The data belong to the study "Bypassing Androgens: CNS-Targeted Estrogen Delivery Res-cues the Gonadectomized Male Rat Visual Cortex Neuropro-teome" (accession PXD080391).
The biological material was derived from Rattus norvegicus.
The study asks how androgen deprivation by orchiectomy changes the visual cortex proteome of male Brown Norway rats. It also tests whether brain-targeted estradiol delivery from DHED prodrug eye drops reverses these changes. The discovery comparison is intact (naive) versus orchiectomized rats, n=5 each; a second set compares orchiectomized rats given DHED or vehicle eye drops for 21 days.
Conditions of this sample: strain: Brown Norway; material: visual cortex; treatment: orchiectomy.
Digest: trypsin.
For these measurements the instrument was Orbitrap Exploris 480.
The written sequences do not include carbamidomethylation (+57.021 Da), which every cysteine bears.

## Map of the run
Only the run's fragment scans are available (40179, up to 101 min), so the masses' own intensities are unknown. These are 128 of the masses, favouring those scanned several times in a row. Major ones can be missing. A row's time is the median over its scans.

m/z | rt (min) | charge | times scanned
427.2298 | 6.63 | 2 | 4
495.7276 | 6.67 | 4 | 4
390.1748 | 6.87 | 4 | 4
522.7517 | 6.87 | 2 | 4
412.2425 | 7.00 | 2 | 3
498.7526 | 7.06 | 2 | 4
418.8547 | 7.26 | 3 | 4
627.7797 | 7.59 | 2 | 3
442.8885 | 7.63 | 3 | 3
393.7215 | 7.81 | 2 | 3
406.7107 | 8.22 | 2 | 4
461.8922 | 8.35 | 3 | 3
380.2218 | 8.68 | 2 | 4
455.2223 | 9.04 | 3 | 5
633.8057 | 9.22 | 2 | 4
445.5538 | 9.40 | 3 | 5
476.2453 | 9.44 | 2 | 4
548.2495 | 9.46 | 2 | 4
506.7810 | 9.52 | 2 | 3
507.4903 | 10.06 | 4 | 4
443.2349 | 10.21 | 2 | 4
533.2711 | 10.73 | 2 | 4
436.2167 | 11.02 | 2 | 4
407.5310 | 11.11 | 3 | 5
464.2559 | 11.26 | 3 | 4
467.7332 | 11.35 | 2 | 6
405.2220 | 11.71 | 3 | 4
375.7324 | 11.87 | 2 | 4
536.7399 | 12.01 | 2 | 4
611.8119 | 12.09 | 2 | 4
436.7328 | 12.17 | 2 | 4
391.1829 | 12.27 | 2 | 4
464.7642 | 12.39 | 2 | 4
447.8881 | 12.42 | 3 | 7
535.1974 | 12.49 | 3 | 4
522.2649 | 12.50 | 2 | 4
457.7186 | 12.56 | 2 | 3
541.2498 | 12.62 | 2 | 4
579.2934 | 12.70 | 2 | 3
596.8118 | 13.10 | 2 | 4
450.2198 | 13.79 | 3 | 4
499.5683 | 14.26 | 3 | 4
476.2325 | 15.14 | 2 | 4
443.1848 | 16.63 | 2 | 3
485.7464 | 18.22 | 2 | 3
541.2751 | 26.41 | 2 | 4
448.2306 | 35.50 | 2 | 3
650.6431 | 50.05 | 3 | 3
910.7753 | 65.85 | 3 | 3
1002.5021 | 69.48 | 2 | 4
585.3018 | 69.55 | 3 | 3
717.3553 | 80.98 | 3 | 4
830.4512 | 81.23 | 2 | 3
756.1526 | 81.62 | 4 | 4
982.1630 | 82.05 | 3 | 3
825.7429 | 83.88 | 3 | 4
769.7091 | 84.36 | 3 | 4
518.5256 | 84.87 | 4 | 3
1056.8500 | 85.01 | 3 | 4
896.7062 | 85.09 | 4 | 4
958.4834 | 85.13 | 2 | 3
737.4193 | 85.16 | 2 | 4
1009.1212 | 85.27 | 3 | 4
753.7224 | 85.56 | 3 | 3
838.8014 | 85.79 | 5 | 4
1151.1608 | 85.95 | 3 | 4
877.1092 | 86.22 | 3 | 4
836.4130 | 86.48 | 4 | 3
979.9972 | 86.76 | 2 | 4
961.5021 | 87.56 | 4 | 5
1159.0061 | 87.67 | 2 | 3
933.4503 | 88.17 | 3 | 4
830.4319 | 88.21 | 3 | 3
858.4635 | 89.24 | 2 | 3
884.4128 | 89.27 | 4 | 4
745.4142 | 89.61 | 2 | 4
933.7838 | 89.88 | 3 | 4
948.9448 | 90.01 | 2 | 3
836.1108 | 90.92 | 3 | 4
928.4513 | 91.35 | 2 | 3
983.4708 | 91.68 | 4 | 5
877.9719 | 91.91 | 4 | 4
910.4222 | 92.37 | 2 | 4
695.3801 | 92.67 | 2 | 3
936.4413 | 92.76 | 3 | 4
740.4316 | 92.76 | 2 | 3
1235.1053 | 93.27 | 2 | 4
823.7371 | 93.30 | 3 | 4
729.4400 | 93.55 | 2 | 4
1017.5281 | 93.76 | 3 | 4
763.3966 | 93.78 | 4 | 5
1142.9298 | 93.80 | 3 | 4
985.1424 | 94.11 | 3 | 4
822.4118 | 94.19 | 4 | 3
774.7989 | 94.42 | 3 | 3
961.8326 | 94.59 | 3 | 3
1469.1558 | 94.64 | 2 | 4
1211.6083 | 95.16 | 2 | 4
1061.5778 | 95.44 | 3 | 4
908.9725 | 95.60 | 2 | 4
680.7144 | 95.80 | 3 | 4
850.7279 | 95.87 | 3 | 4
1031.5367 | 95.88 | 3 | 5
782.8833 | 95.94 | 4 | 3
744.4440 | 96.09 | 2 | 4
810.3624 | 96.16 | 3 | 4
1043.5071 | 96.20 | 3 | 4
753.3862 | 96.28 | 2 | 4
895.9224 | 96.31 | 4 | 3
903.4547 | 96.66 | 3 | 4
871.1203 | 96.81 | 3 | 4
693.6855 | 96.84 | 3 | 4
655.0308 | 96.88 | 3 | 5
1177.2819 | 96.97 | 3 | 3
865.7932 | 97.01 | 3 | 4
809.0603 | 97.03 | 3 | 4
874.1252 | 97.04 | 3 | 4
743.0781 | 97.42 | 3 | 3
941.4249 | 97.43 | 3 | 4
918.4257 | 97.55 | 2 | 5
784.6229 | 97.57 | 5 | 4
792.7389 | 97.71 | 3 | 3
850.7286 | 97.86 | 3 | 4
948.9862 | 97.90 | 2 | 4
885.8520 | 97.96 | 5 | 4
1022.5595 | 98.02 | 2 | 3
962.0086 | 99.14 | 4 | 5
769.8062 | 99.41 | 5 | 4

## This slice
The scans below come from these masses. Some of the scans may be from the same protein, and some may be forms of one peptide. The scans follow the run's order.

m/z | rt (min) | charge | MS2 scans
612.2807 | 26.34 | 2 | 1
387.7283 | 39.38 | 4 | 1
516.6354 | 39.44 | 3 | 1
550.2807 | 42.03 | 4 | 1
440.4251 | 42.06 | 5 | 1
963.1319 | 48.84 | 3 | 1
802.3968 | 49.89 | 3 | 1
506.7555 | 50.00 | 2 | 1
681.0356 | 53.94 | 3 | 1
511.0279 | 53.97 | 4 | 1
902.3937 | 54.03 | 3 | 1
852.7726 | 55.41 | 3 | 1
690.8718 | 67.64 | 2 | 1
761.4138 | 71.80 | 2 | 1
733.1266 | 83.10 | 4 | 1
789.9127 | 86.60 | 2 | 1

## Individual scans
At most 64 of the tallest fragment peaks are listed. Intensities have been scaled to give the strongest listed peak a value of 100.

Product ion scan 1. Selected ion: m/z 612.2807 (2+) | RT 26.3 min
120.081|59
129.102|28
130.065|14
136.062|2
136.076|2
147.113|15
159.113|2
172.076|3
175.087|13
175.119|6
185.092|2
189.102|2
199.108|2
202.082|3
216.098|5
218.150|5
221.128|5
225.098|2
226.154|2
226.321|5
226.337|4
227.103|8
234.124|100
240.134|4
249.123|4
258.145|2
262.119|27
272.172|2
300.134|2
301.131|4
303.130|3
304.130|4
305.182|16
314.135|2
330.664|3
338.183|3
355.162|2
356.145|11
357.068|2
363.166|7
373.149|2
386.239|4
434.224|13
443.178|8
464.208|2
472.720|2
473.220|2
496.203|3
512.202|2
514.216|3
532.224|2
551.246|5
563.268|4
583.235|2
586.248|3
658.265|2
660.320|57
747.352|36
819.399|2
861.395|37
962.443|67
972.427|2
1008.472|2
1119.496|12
Peaks accounted for: 147.113 = y1, 218.150 = y2, 305.182 = y3, 434.224 = y4, 563.268 = y5, 660.320 = y6, 330.664 = y6(2+), 747.352 = y7, 861.395 = y8, 962.443 = y9, 262.119 = b2, 363.166 = b3, 129.102 = y1-18, 472.720 = y9-18(2+), 234.124 = a2, 185.092 = internal SP, 199.108 = internal PE-28, 202.082 = internal NS, 216.098 = internal TN, 221.128 = internal FT-28, 227.103 = internal PE, 249.123 = internal FT, 303.130 = internal TNS, 314.135 = internal SPE, 356.145 = internal PEE, 443.178 = internal SPEE, 514.216 = internal PEESA, 120.081 = imm F, 473.220 = y9-18(2+) M+1
Proposed sequence: NFTNSPEESAK - 99%

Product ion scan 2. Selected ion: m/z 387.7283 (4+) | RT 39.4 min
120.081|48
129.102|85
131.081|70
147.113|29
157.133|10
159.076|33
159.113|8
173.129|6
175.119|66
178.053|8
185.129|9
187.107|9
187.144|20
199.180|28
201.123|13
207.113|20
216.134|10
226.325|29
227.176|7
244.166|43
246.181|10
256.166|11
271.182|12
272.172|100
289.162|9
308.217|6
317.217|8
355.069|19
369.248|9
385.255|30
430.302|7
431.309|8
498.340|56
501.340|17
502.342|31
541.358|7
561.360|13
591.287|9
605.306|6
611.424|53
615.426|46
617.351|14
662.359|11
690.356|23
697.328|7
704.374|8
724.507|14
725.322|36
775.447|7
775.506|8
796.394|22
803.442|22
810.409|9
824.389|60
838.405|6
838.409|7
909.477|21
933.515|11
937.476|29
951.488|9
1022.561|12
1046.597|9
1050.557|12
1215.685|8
Peaks accounted for: 175.119 = y1, 272.172 = y2, 385.255 = y3, 498.340 = y4, 611.424 = y5, 724.507 = y6, 617.351 = y10(2+), 187.107 = b2, 824.389 = b7, 937.476 = b8, 1050.557 = b9, 1215.685 = y10-18, 159.113 = a2, 796.394 = a7, 909.477 = a8, 1022.561 = a9
Proposed sequence: VSKEQDHIIIIPR - 99%

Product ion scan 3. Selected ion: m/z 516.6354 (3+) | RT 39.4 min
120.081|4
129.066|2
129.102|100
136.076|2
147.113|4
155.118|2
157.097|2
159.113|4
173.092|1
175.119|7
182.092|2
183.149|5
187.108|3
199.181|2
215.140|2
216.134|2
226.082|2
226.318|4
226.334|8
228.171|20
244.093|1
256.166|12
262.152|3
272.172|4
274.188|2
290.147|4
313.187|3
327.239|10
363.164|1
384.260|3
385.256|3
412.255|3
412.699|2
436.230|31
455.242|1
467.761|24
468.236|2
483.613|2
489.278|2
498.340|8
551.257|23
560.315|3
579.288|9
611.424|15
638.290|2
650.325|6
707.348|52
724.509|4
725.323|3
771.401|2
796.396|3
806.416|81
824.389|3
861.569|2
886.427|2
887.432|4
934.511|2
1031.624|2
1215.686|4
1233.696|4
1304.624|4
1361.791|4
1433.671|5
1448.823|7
The same neutral mass as scan 2, at another charge and at about the same time. Shared peaks include scan 2's b2, b7, y1, y2, y3, y4, y5 and y6.
Peaks accounted for: 175.119 = y1, 272.172 = y2, 385.256 = y3, 498.340 = y4, 611.424 = y5, 724.509 = y6, 861.569 = y7, 1233.696 = y10, 1361.791 = y11, 1448.823 = y12, 483.613 = y12(3+), 187.108 = b2, 824.389 = b7, 412.699 = b7(2+), 1215.686 = y10-18, 159.113 = a2, 796.396 = a7
Proposed sequence: VSKEQDHIIIIPR - 90%

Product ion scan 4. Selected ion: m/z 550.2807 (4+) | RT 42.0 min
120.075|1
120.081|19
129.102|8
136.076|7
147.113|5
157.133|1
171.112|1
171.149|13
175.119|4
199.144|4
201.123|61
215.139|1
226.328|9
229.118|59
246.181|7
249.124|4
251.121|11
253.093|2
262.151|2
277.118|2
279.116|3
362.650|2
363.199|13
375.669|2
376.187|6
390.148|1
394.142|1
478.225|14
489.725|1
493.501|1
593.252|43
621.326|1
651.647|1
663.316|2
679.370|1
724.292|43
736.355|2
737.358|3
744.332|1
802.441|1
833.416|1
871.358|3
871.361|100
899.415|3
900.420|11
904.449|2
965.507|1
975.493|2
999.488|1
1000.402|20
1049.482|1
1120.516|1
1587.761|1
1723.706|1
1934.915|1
Peaks accounted for: 147.113 = y1, 246.181 = y2, 802.441 = y7, 965.507 = y8, 679.370 = y12(2+), 229.118 = b2, 744.332 = b7, 489.725 = b9(2+), 1049.482 = b10, 1120.516 = b11, 651.647 = b18(3+), 129.102 = y1-18, 1934.915 = b18-18, 201.123 = a2, 120.081 = imm F, 136.076 = imm Y
Proposed sequence: IDHSGFSPHAAIYSTRPDVK - 99%
Looks chimeric with: VEFMDDTSR, charge 2, m/z 550.24; its peaks: 175.119 = y1, 262.151 = y2, 363.199 = y3, 376.187 = b3, 478.225 = y4, 593.252 = y5, 724.292 = y6, 871.361 = y7, 1000.402 = y8

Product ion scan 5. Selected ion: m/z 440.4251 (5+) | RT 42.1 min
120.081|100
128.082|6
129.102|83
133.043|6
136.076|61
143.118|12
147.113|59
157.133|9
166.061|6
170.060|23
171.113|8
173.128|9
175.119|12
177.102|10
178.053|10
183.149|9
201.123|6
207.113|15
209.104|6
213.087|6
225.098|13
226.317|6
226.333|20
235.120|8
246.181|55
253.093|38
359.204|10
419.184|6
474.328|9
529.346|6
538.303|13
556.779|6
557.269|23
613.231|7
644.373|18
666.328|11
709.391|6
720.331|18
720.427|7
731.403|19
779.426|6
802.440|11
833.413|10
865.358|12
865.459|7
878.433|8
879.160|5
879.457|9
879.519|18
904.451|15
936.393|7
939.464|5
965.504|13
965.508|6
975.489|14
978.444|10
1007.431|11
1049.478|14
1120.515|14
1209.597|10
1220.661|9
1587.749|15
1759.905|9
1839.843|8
The same neutral mass as scan 4, in a different charge state and at about the same time. The peaks in common include scan 4's b10, b11, y1, y2, y7 and y8.
Peaks accounted for: 147.113 = y1, 246.181 = y2, 802.440 = y7, 965.504 = y8, 1220.661 = y11, 978.444 = b9, 1049.478 = b10, 1120.515 = b11, 129.102 = y1-18, 201.123 = a2, 120.081 = imm F, 136.076 = imm Y
Proposed sequence: IDHSGFSPHAAIYSTRPDVK - 90%

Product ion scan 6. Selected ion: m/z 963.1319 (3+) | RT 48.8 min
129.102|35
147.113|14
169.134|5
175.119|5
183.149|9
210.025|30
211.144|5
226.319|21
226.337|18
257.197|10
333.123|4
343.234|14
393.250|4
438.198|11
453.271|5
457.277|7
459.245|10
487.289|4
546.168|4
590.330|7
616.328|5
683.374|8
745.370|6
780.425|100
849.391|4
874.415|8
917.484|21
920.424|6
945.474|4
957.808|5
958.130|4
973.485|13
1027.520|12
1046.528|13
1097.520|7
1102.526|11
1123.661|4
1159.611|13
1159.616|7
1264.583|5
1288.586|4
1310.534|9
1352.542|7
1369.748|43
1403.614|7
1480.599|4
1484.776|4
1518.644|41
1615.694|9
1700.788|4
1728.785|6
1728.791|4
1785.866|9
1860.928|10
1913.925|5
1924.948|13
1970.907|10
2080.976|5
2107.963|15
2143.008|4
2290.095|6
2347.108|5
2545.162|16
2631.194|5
Peaks accounted for: 147.113 = y1, 343.234 = y3, 457.277 = y4, 683.374 = y6, 780.425 = y7, 917.484 = y8, 459.245 = y8(2+), 1046.528 = y9, 1159.611 = y10, 1369.748 = y12, 1484.776 = y13, 1785.866 = y16, 2143.008 = y19, 2631.194 = y23, 257.197 = b2, 129.102 = b2(2+), 487.289 = b4, 616.328 = b5, 745.370 = b6, 874.415 = b7, 973.485 = b8, 1102.526 = b9, 1288.586 = b11, 1403.614 = b12, 1518.644 = b13, 1615.694 = b14, 1728.785 = b15, 1970.907 = b17, 2107.963 = b18, 2545.162 = b22, 1700.788 = a15, 183.149 = internal PI-28, 211.144 = internal PI, 438.198 = internal PPEN, 453.271 = internal PILE, 590.330 = internal PILEH
Proposed sequence: KKTEEEEVEGEDDPILEHPPENPVK - 99%

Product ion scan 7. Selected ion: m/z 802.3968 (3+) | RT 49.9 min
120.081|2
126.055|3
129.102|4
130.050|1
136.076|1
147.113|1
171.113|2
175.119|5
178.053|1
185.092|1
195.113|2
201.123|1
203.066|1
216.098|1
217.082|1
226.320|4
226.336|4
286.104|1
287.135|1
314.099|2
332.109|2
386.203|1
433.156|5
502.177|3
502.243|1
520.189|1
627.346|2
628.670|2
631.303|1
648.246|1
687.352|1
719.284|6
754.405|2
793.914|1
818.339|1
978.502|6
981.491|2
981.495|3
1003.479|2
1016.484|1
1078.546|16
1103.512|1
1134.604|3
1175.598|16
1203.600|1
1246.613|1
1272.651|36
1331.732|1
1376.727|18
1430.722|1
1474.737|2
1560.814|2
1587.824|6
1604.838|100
Peaks accounted for: 175.119 = y1, 981.495 = y8, 1078.546 = y9, 1175.598 = y10, 1272.651 = y11, 687.352 = y12(2+), 1474.737 = y13, 1587.824 = y14, 130.050 = b1, 217.082 = b2, 332.109 = b3, 433.156 = b4, 520.189 = b5, 648.246 = b6, 719.284 = b7, 287.135 = y2-17, 978.502 = y18-17(2+), 314.099 = b3-18, 502.177 = b5-18, 386.203 = internal SQAV
Proposed sequence: [Acetyl]-SSDTSQAVITTPPPPSMPHKER - 99%

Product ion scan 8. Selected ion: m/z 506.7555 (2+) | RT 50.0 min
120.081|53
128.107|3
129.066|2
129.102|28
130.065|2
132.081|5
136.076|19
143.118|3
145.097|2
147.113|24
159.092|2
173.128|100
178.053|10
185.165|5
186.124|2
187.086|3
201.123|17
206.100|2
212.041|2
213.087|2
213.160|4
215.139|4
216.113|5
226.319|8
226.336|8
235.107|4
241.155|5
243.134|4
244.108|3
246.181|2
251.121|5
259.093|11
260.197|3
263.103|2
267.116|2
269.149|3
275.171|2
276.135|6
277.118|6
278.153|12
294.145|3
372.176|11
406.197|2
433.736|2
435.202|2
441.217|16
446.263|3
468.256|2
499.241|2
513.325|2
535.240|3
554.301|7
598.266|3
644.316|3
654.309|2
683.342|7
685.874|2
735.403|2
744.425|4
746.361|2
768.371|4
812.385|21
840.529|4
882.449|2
Peaks accounted for: 147.113 = y1, 278.153 = y2, 441.217 = y3, 554.301 = y4, 683.342 = y5, 812.385 = y6, 201.123 = b2, 129.102 = y1-18, 173.128 = a2, 215.139 = internal LE-28, 243.134 = internal LE, 259.093 = internal EE, 372.176 = internal LEE, 406.197 = internal EIY, 535.240 = internal EEIY, 136.076 = imm Y
Proposed sequence: SLEEIYMK - 99%

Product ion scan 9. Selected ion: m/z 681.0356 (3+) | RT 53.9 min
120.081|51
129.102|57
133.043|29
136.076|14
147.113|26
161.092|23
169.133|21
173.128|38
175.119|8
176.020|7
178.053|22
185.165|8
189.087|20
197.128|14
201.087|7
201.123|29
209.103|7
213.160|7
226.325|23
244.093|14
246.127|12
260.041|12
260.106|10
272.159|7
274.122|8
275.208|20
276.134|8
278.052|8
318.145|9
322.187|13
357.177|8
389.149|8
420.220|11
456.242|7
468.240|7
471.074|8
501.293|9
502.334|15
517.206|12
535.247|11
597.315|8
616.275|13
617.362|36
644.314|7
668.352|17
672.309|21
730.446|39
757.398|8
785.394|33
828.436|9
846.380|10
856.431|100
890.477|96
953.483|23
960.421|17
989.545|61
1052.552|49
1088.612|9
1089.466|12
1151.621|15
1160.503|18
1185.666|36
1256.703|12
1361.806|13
Peaks accounted for: 147.113 = y1, 275.208 = y2, 502.334 = y4, 617.362 = y5, 730.446 = y6, 890.477 = y7, 989.545 = y8, 1088.612 = y9, 1185.666 = y10, 1256.703 = y11, 189.087 = b2, 535.247 = b5, 672.309 = b6, 785.394 = b7, 856.431 = b8, 953.483 = b9, 1052.552 = b10, 1151.621 = b11, 129.102 = y1-18, 318.145 = b3-18, 468.240 = b9-18(2+), 161.092 = a2, 644.314 = a6, 757.398 = a7, 828.436 = a8, 169.133 = internal PV-28, 197.128 = internal PV, 209.103 = internal AH, 244.093 = internal DQ, 246.127 = internal CI-28, 260.106 = internal VC, 274.122 = internal CI, 276.134 = internal FQ, 322.187 = internal AHL, 357.177 = internal IDQ, 389.149 = internal CID, 456.242 = internal IDQV, 517.206 = internal CIDQ, 120.081 = imm F, 133.043 = imm C(cam)
Proposed sequence: STFQAHLAPVVCIDQVKK - 99%

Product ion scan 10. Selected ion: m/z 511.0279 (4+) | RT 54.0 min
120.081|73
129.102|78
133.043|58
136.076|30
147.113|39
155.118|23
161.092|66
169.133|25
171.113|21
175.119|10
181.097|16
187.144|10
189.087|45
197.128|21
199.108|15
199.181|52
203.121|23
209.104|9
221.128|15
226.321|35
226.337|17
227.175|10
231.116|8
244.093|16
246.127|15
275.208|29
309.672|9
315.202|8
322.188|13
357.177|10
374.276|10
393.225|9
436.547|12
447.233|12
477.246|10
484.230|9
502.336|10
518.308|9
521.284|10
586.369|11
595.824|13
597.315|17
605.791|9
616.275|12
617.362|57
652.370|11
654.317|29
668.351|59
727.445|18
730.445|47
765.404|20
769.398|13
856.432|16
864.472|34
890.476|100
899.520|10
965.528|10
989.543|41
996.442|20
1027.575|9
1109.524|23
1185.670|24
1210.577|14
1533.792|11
Same neutral mass as scan 9, at another charge and at about the same time. Recurring here: scan 9's y1, y2, y4, y5, y6, y7, y8 and y10.
Peaks accounted for: 147.113 = y1, 275.208 = y2, 374.276 = y3, 502.336 = y4, 617.362 = y5, 730.445 = y6, 890.476 = y7, 989.543 = y8, 1185.670 = y10, 189.087 = b2, 856.432 = b8, 477.246 = b9(2+), 129.102 = y1-18, 161.092 = a2, 322.188 = internal AHL, 357.177 = internal IDQ, 393.225 = internal AHLA, 484.230 = internal FQAH, 120.081 = imm F, 133.043 = imm C(cam)
Proposed sequence: STFQAHLAPVVCIDQVKK - 99%
Looks chimeric with: IIPTLEEYQHYK, charge 3, m/z 511.94; its peaks: 227.175 = b2, 447.233 = y3, 996.442 = y7, 1109.524 = y8, 1210.577 = y9

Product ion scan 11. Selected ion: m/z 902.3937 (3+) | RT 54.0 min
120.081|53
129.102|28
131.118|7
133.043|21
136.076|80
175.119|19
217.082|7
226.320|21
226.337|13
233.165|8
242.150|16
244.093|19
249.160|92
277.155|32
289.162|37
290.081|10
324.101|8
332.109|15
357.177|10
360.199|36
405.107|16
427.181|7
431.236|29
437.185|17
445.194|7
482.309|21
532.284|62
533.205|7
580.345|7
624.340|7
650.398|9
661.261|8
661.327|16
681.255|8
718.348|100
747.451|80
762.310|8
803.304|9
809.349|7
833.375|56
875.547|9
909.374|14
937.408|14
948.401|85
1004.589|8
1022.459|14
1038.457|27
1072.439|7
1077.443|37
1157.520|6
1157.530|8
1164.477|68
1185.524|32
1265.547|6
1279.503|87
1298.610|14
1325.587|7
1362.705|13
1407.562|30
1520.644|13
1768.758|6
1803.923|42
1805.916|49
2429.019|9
Peaks accounted for: 175.119 = y1, 289.162 = y3, 360.199 = y4, 431.236 = y5, 532.284 = y6, 661.327 = y7, 718.348 = y8, 833.375 = y9, 948.401 = y10, 1077.443 = y11, 1164.477 = y12, 1279.503 = y13, 1407.562 = y14, 1520.644 = y15, 1768.758 = y17, 2429.019 = y22, 277.155 = b2, 437.185 = b3, 681.255 = b5, 809.349 = b6, 937.408 = b7, 1038.457 = b8, 1185.524 = b9, 1298.610 = b10, 249.160 = a2, 1157.530 = a9, 217.082 = internal SE, 242.150 = internal LQ, 244.093 = internal QD, 290.081 = internal CE, 324.101 = internal YC, 332.109 = internal DSE, 357.177 = internal LQD, 405.107 = internal CED, 533.205 = internal CEDK, 120.081 = imm F, 133.043 = imm C(cam), 136.076 = imm Y
Proposed sequence: IYCEDKQTFLQDSEDDGETAAGGR - 99%

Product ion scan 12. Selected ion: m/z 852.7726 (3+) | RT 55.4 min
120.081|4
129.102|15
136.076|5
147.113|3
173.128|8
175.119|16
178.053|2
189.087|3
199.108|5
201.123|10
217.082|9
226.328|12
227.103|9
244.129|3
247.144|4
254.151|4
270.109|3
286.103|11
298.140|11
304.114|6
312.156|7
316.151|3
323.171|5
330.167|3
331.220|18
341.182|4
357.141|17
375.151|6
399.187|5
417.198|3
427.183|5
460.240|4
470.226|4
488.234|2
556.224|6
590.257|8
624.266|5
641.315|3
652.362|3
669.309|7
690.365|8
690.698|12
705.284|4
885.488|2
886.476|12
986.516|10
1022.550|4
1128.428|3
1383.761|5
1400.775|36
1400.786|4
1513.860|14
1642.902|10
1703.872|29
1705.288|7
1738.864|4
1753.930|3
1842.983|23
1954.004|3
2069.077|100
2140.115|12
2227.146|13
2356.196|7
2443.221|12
Peaks accounted for: 175.119 = y1, 331.220 = y2, 885.488 = y8, 1022.550 = y9, 652.362 = y12(2+), 1400.775 = y13, 1513.860 = y14, 1642.902 = y15, 886.476 = y16(2+), 1842.983 = y17, 986.516 = y18(2+), 2069.077 = y19, 2140.115 = y20, 2227.146 = y21, 2356.196 = y22, 2443.221 = y23, 201.123 = b2, 330.167 = b3, 417.198 = b4, 488.234 = b5, 1753.930 = y16-18, 1954.004 = y18-18, 312.156 = b3-18, 399.187 = b4-18, 470.226 = b5-18, 173.128 = a2, 460.240 = a5, 189.087 = internal SE-28, 199.108 = internal PE-28, 217.082 = internal SE, 227.103 = internal PE, 286.103 = internal SES-18, 298.140 = internal APE, 304.114 = internal SES, 375.151 = internal SESA, 427.183 = internal PEAE, 556.224 = internal PEAEE, 669.309 = internal PEAEEL
Proposed sequence: ISESAPEAEELPPIAHGAPITDRR - 99%

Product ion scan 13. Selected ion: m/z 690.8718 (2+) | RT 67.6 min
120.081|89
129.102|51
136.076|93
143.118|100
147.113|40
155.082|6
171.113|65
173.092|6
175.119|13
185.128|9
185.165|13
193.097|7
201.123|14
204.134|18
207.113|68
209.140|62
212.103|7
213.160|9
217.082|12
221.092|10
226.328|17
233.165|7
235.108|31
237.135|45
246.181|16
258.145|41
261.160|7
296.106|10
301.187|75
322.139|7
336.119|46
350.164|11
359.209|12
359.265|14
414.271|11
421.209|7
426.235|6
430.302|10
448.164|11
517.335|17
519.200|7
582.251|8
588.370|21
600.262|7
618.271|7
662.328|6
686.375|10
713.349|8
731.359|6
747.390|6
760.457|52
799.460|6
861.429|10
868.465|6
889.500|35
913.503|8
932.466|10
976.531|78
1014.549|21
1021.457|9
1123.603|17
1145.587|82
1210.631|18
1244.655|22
Peaks accounted for: 147.113 = y1, 246.181 = y2, 359.265 = y3, 430.302 = y4, 517.335 = y5, 588.370 = y6, 760.457 = y8, 889.500 = y9, 976.531 = y10, 1123.603 = y11, 1210.631 = y12, 171.113 = b2, 258.145 = b3, 129.102 = y1-18, 143.118 = a2, 322.139 = internal SFS, 120.081 = imm F
Proposed sequence: GLSFSEATASALVK - 99%
Looks chimeric with: YGDLANWM[Oxidation]IPGK, charge 2, m/z 690.83; its peaks: 204.134 = y2, 221.092 = b2, 301.187 = y3, 336.119 = b3, 414.271 = y4, 747.390 = y6, 861.429 = y7, 932.466 = y8

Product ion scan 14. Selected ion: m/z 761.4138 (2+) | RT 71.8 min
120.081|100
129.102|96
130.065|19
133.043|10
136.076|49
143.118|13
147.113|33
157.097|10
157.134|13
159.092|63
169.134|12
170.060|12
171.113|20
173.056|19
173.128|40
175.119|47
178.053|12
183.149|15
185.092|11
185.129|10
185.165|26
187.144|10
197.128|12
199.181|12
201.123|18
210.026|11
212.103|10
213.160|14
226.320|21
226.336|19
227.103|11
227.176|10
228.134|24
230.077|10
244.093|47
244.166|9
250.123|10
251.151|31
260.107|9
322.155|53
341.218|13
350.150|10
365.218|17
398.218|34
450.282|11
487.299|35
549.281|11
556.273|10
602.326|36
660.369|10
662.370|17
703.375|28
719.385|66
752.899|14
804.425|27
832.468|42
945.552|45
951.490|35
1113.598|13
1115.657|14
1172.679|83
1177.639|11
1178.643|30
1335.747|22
Peaks accounted for: 147.113 = y1, 450.282 = y3, 719.385 = y6, 832.468 = y7, 945.552 = y8, 1115.657 = y10, 1172.679 = y11, 1335.747 = y12, 350.150 = b2, 129.102 = y1-18, 322.155 = a2, 752.899 = precursor-17(2+), 228.134 = internal GGI, 341.218 = internal GGIL, 120.081 = imm F, 136.076 = imm Y, 159.092 = imm W
Proposed sequence: WYGGILLGPDRFK - 99%

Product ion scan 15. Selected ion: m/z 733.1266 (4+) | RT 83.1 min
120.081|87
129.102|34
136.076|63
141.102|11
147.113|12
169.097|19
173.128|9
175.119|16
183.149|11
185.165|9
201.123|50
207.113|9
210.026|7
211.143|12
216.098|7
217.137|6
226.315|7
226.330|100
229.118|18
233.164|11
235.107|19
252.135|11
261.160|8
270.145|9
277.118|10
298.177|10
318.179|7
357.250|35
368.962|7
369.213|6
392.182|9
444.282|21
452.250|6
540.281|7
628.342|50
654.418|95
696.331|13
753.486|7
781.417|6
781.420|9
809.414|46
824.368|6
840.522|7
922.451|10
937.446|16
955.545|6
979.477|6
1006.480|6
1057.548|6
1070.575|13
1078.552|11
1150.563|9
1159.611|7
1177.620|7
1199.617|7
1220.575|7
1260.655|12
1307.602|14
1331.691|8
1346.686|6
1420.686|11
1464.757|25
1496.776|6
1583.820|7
Peaks accounted for: 147.113 = y1, 357.250 = y3, 444.282 = y4, 654.418 = y6, 753.486 = y7, 840.522 = y8, 955.545 = y9, 1070.575 = y10, 1199.617 = y11, 1346.686 = y12, 696.331 = b6, 809.414 = b7, 1078.552 = b10, 1177.620 = b11, 1496.776 = b14, 1583.820 = b15, 129.102 = y1-18, 1159.611 = b11-18, 1260.655 = b12-18, 1331.691 = b13-18, 781.420 = a7, 252.135 = internal PAT-18, 270.145 = internal PAT, 298.177 = internal PLS, 369.213 = internal PATV, 120.081 = imm F
Proposed sequence: HKSDVEIPATVTAFSFEDDSVPLSPLK - 99%

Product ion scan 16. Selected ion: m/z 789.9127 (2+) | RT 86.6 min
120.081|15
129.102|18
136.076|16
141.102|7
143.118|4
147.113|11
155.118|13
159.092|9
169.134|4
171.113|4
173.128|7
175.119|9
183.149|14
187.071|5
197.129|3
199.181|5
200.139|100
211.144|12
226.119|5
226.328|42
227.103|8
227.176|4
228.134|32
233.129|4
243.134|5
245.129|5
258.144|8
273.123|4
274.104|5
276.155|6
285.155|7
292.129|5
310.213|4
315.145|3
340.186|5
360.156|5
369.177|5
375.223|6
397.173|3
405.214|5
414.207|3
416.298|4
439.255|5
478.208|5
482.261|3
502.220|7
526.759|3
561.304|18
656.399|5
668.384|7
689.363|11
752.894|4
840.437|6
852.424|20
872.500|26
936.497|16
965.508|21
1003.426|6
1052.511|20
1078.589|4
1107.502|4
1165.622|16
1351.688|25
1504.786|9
Peaks accounted for: 147.113 = y1, 276.155 = y2, 375.223 = y3, 561.304 = y4, 689.363 = y5, 852.424 = y6, 965.508 = y7, 1078.589 = y8, 1165.622 = y9, 1351.688 = y11, 228.134 = b2, 285.155 = b3, 129.102 = y1-18, 258.144 = y2-18, 397.173 = b4-17, 200.139 = a2, 143.118 = internal IG-28, 171.113 = internal IG, 187.071 = internal GE, 199.181 = internal IL-28, 227.176 = internal IL, 274.104 = internal GES, 292.129 = internal YQ, 315.145 = internal QW, 405.214 = internal LYQ, 478.208 = internal YQW, 136.076 = imm Y, 159.092 = imm W
Proposed sequence: NIGESILYQWVEK - 99%

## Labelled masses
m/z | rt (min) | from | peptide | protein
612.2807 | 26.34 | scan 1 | NFTNSPEESAK | Impact
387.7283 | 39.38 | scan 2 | VSKEQDHIIIIPR | Add3
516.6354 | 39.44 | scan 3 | VSKEQDHIIIIPR | Add3
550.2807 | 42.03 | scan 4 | IDHSGFSPHAAIYSTRPDVK | Add3
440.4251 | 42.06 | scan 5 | IDHSGFSPHAAIYSTRPDVK | Add3
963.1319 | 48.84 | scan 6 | KKTEEEEVEGEDDPILEHPPENPVK | Impact
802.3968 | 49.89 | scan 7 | [Acetyl]-SSDTSQAVITTPPPPSMPHKER | Add3
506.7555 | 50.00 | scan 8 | SLEEIYMK | Impact
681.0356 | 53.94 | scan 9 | STFQAHLAPVVCIDQVKK | Impact
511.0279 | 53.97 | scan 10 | STFQAHLAPVVCIDQVKK | Impact
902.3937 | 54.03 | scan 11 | IYCEDKQTFLQDSEDDGETAAGGR | Impact
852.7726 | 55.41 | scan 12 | ISESAPEAEELPPIAHGAPITDRR | Impact
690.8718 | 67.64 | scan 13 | GLSFSEATASALVK | Add3
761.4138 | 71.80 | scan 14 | WYGGILLGPDRFK | Impact
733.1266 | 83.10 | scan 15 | HKSDVEIPATVTAFSFEDDSVPLSPLK | Add3
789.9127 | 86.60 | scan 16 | NIGESILYQWVEK | Impact

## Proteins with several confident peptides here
- Scans 1, 6, 8, 9, 10, 11, 12, 14 and 16: 8 peptides of Protein IMPACT (Impact, Q5GFD9). These scans cover residues 88-108, 128-152, 158-199, 222-245, 265-277 and 291-301 of its 317 residues.
- Scans 2, 3, 4, 5, 7, 13 and 15: 5 peptides of Gamma-adducin (Add3, Q62847). These scans cover residues 2-23, 165-191, 208-227 and 400-426 of its 705 residues.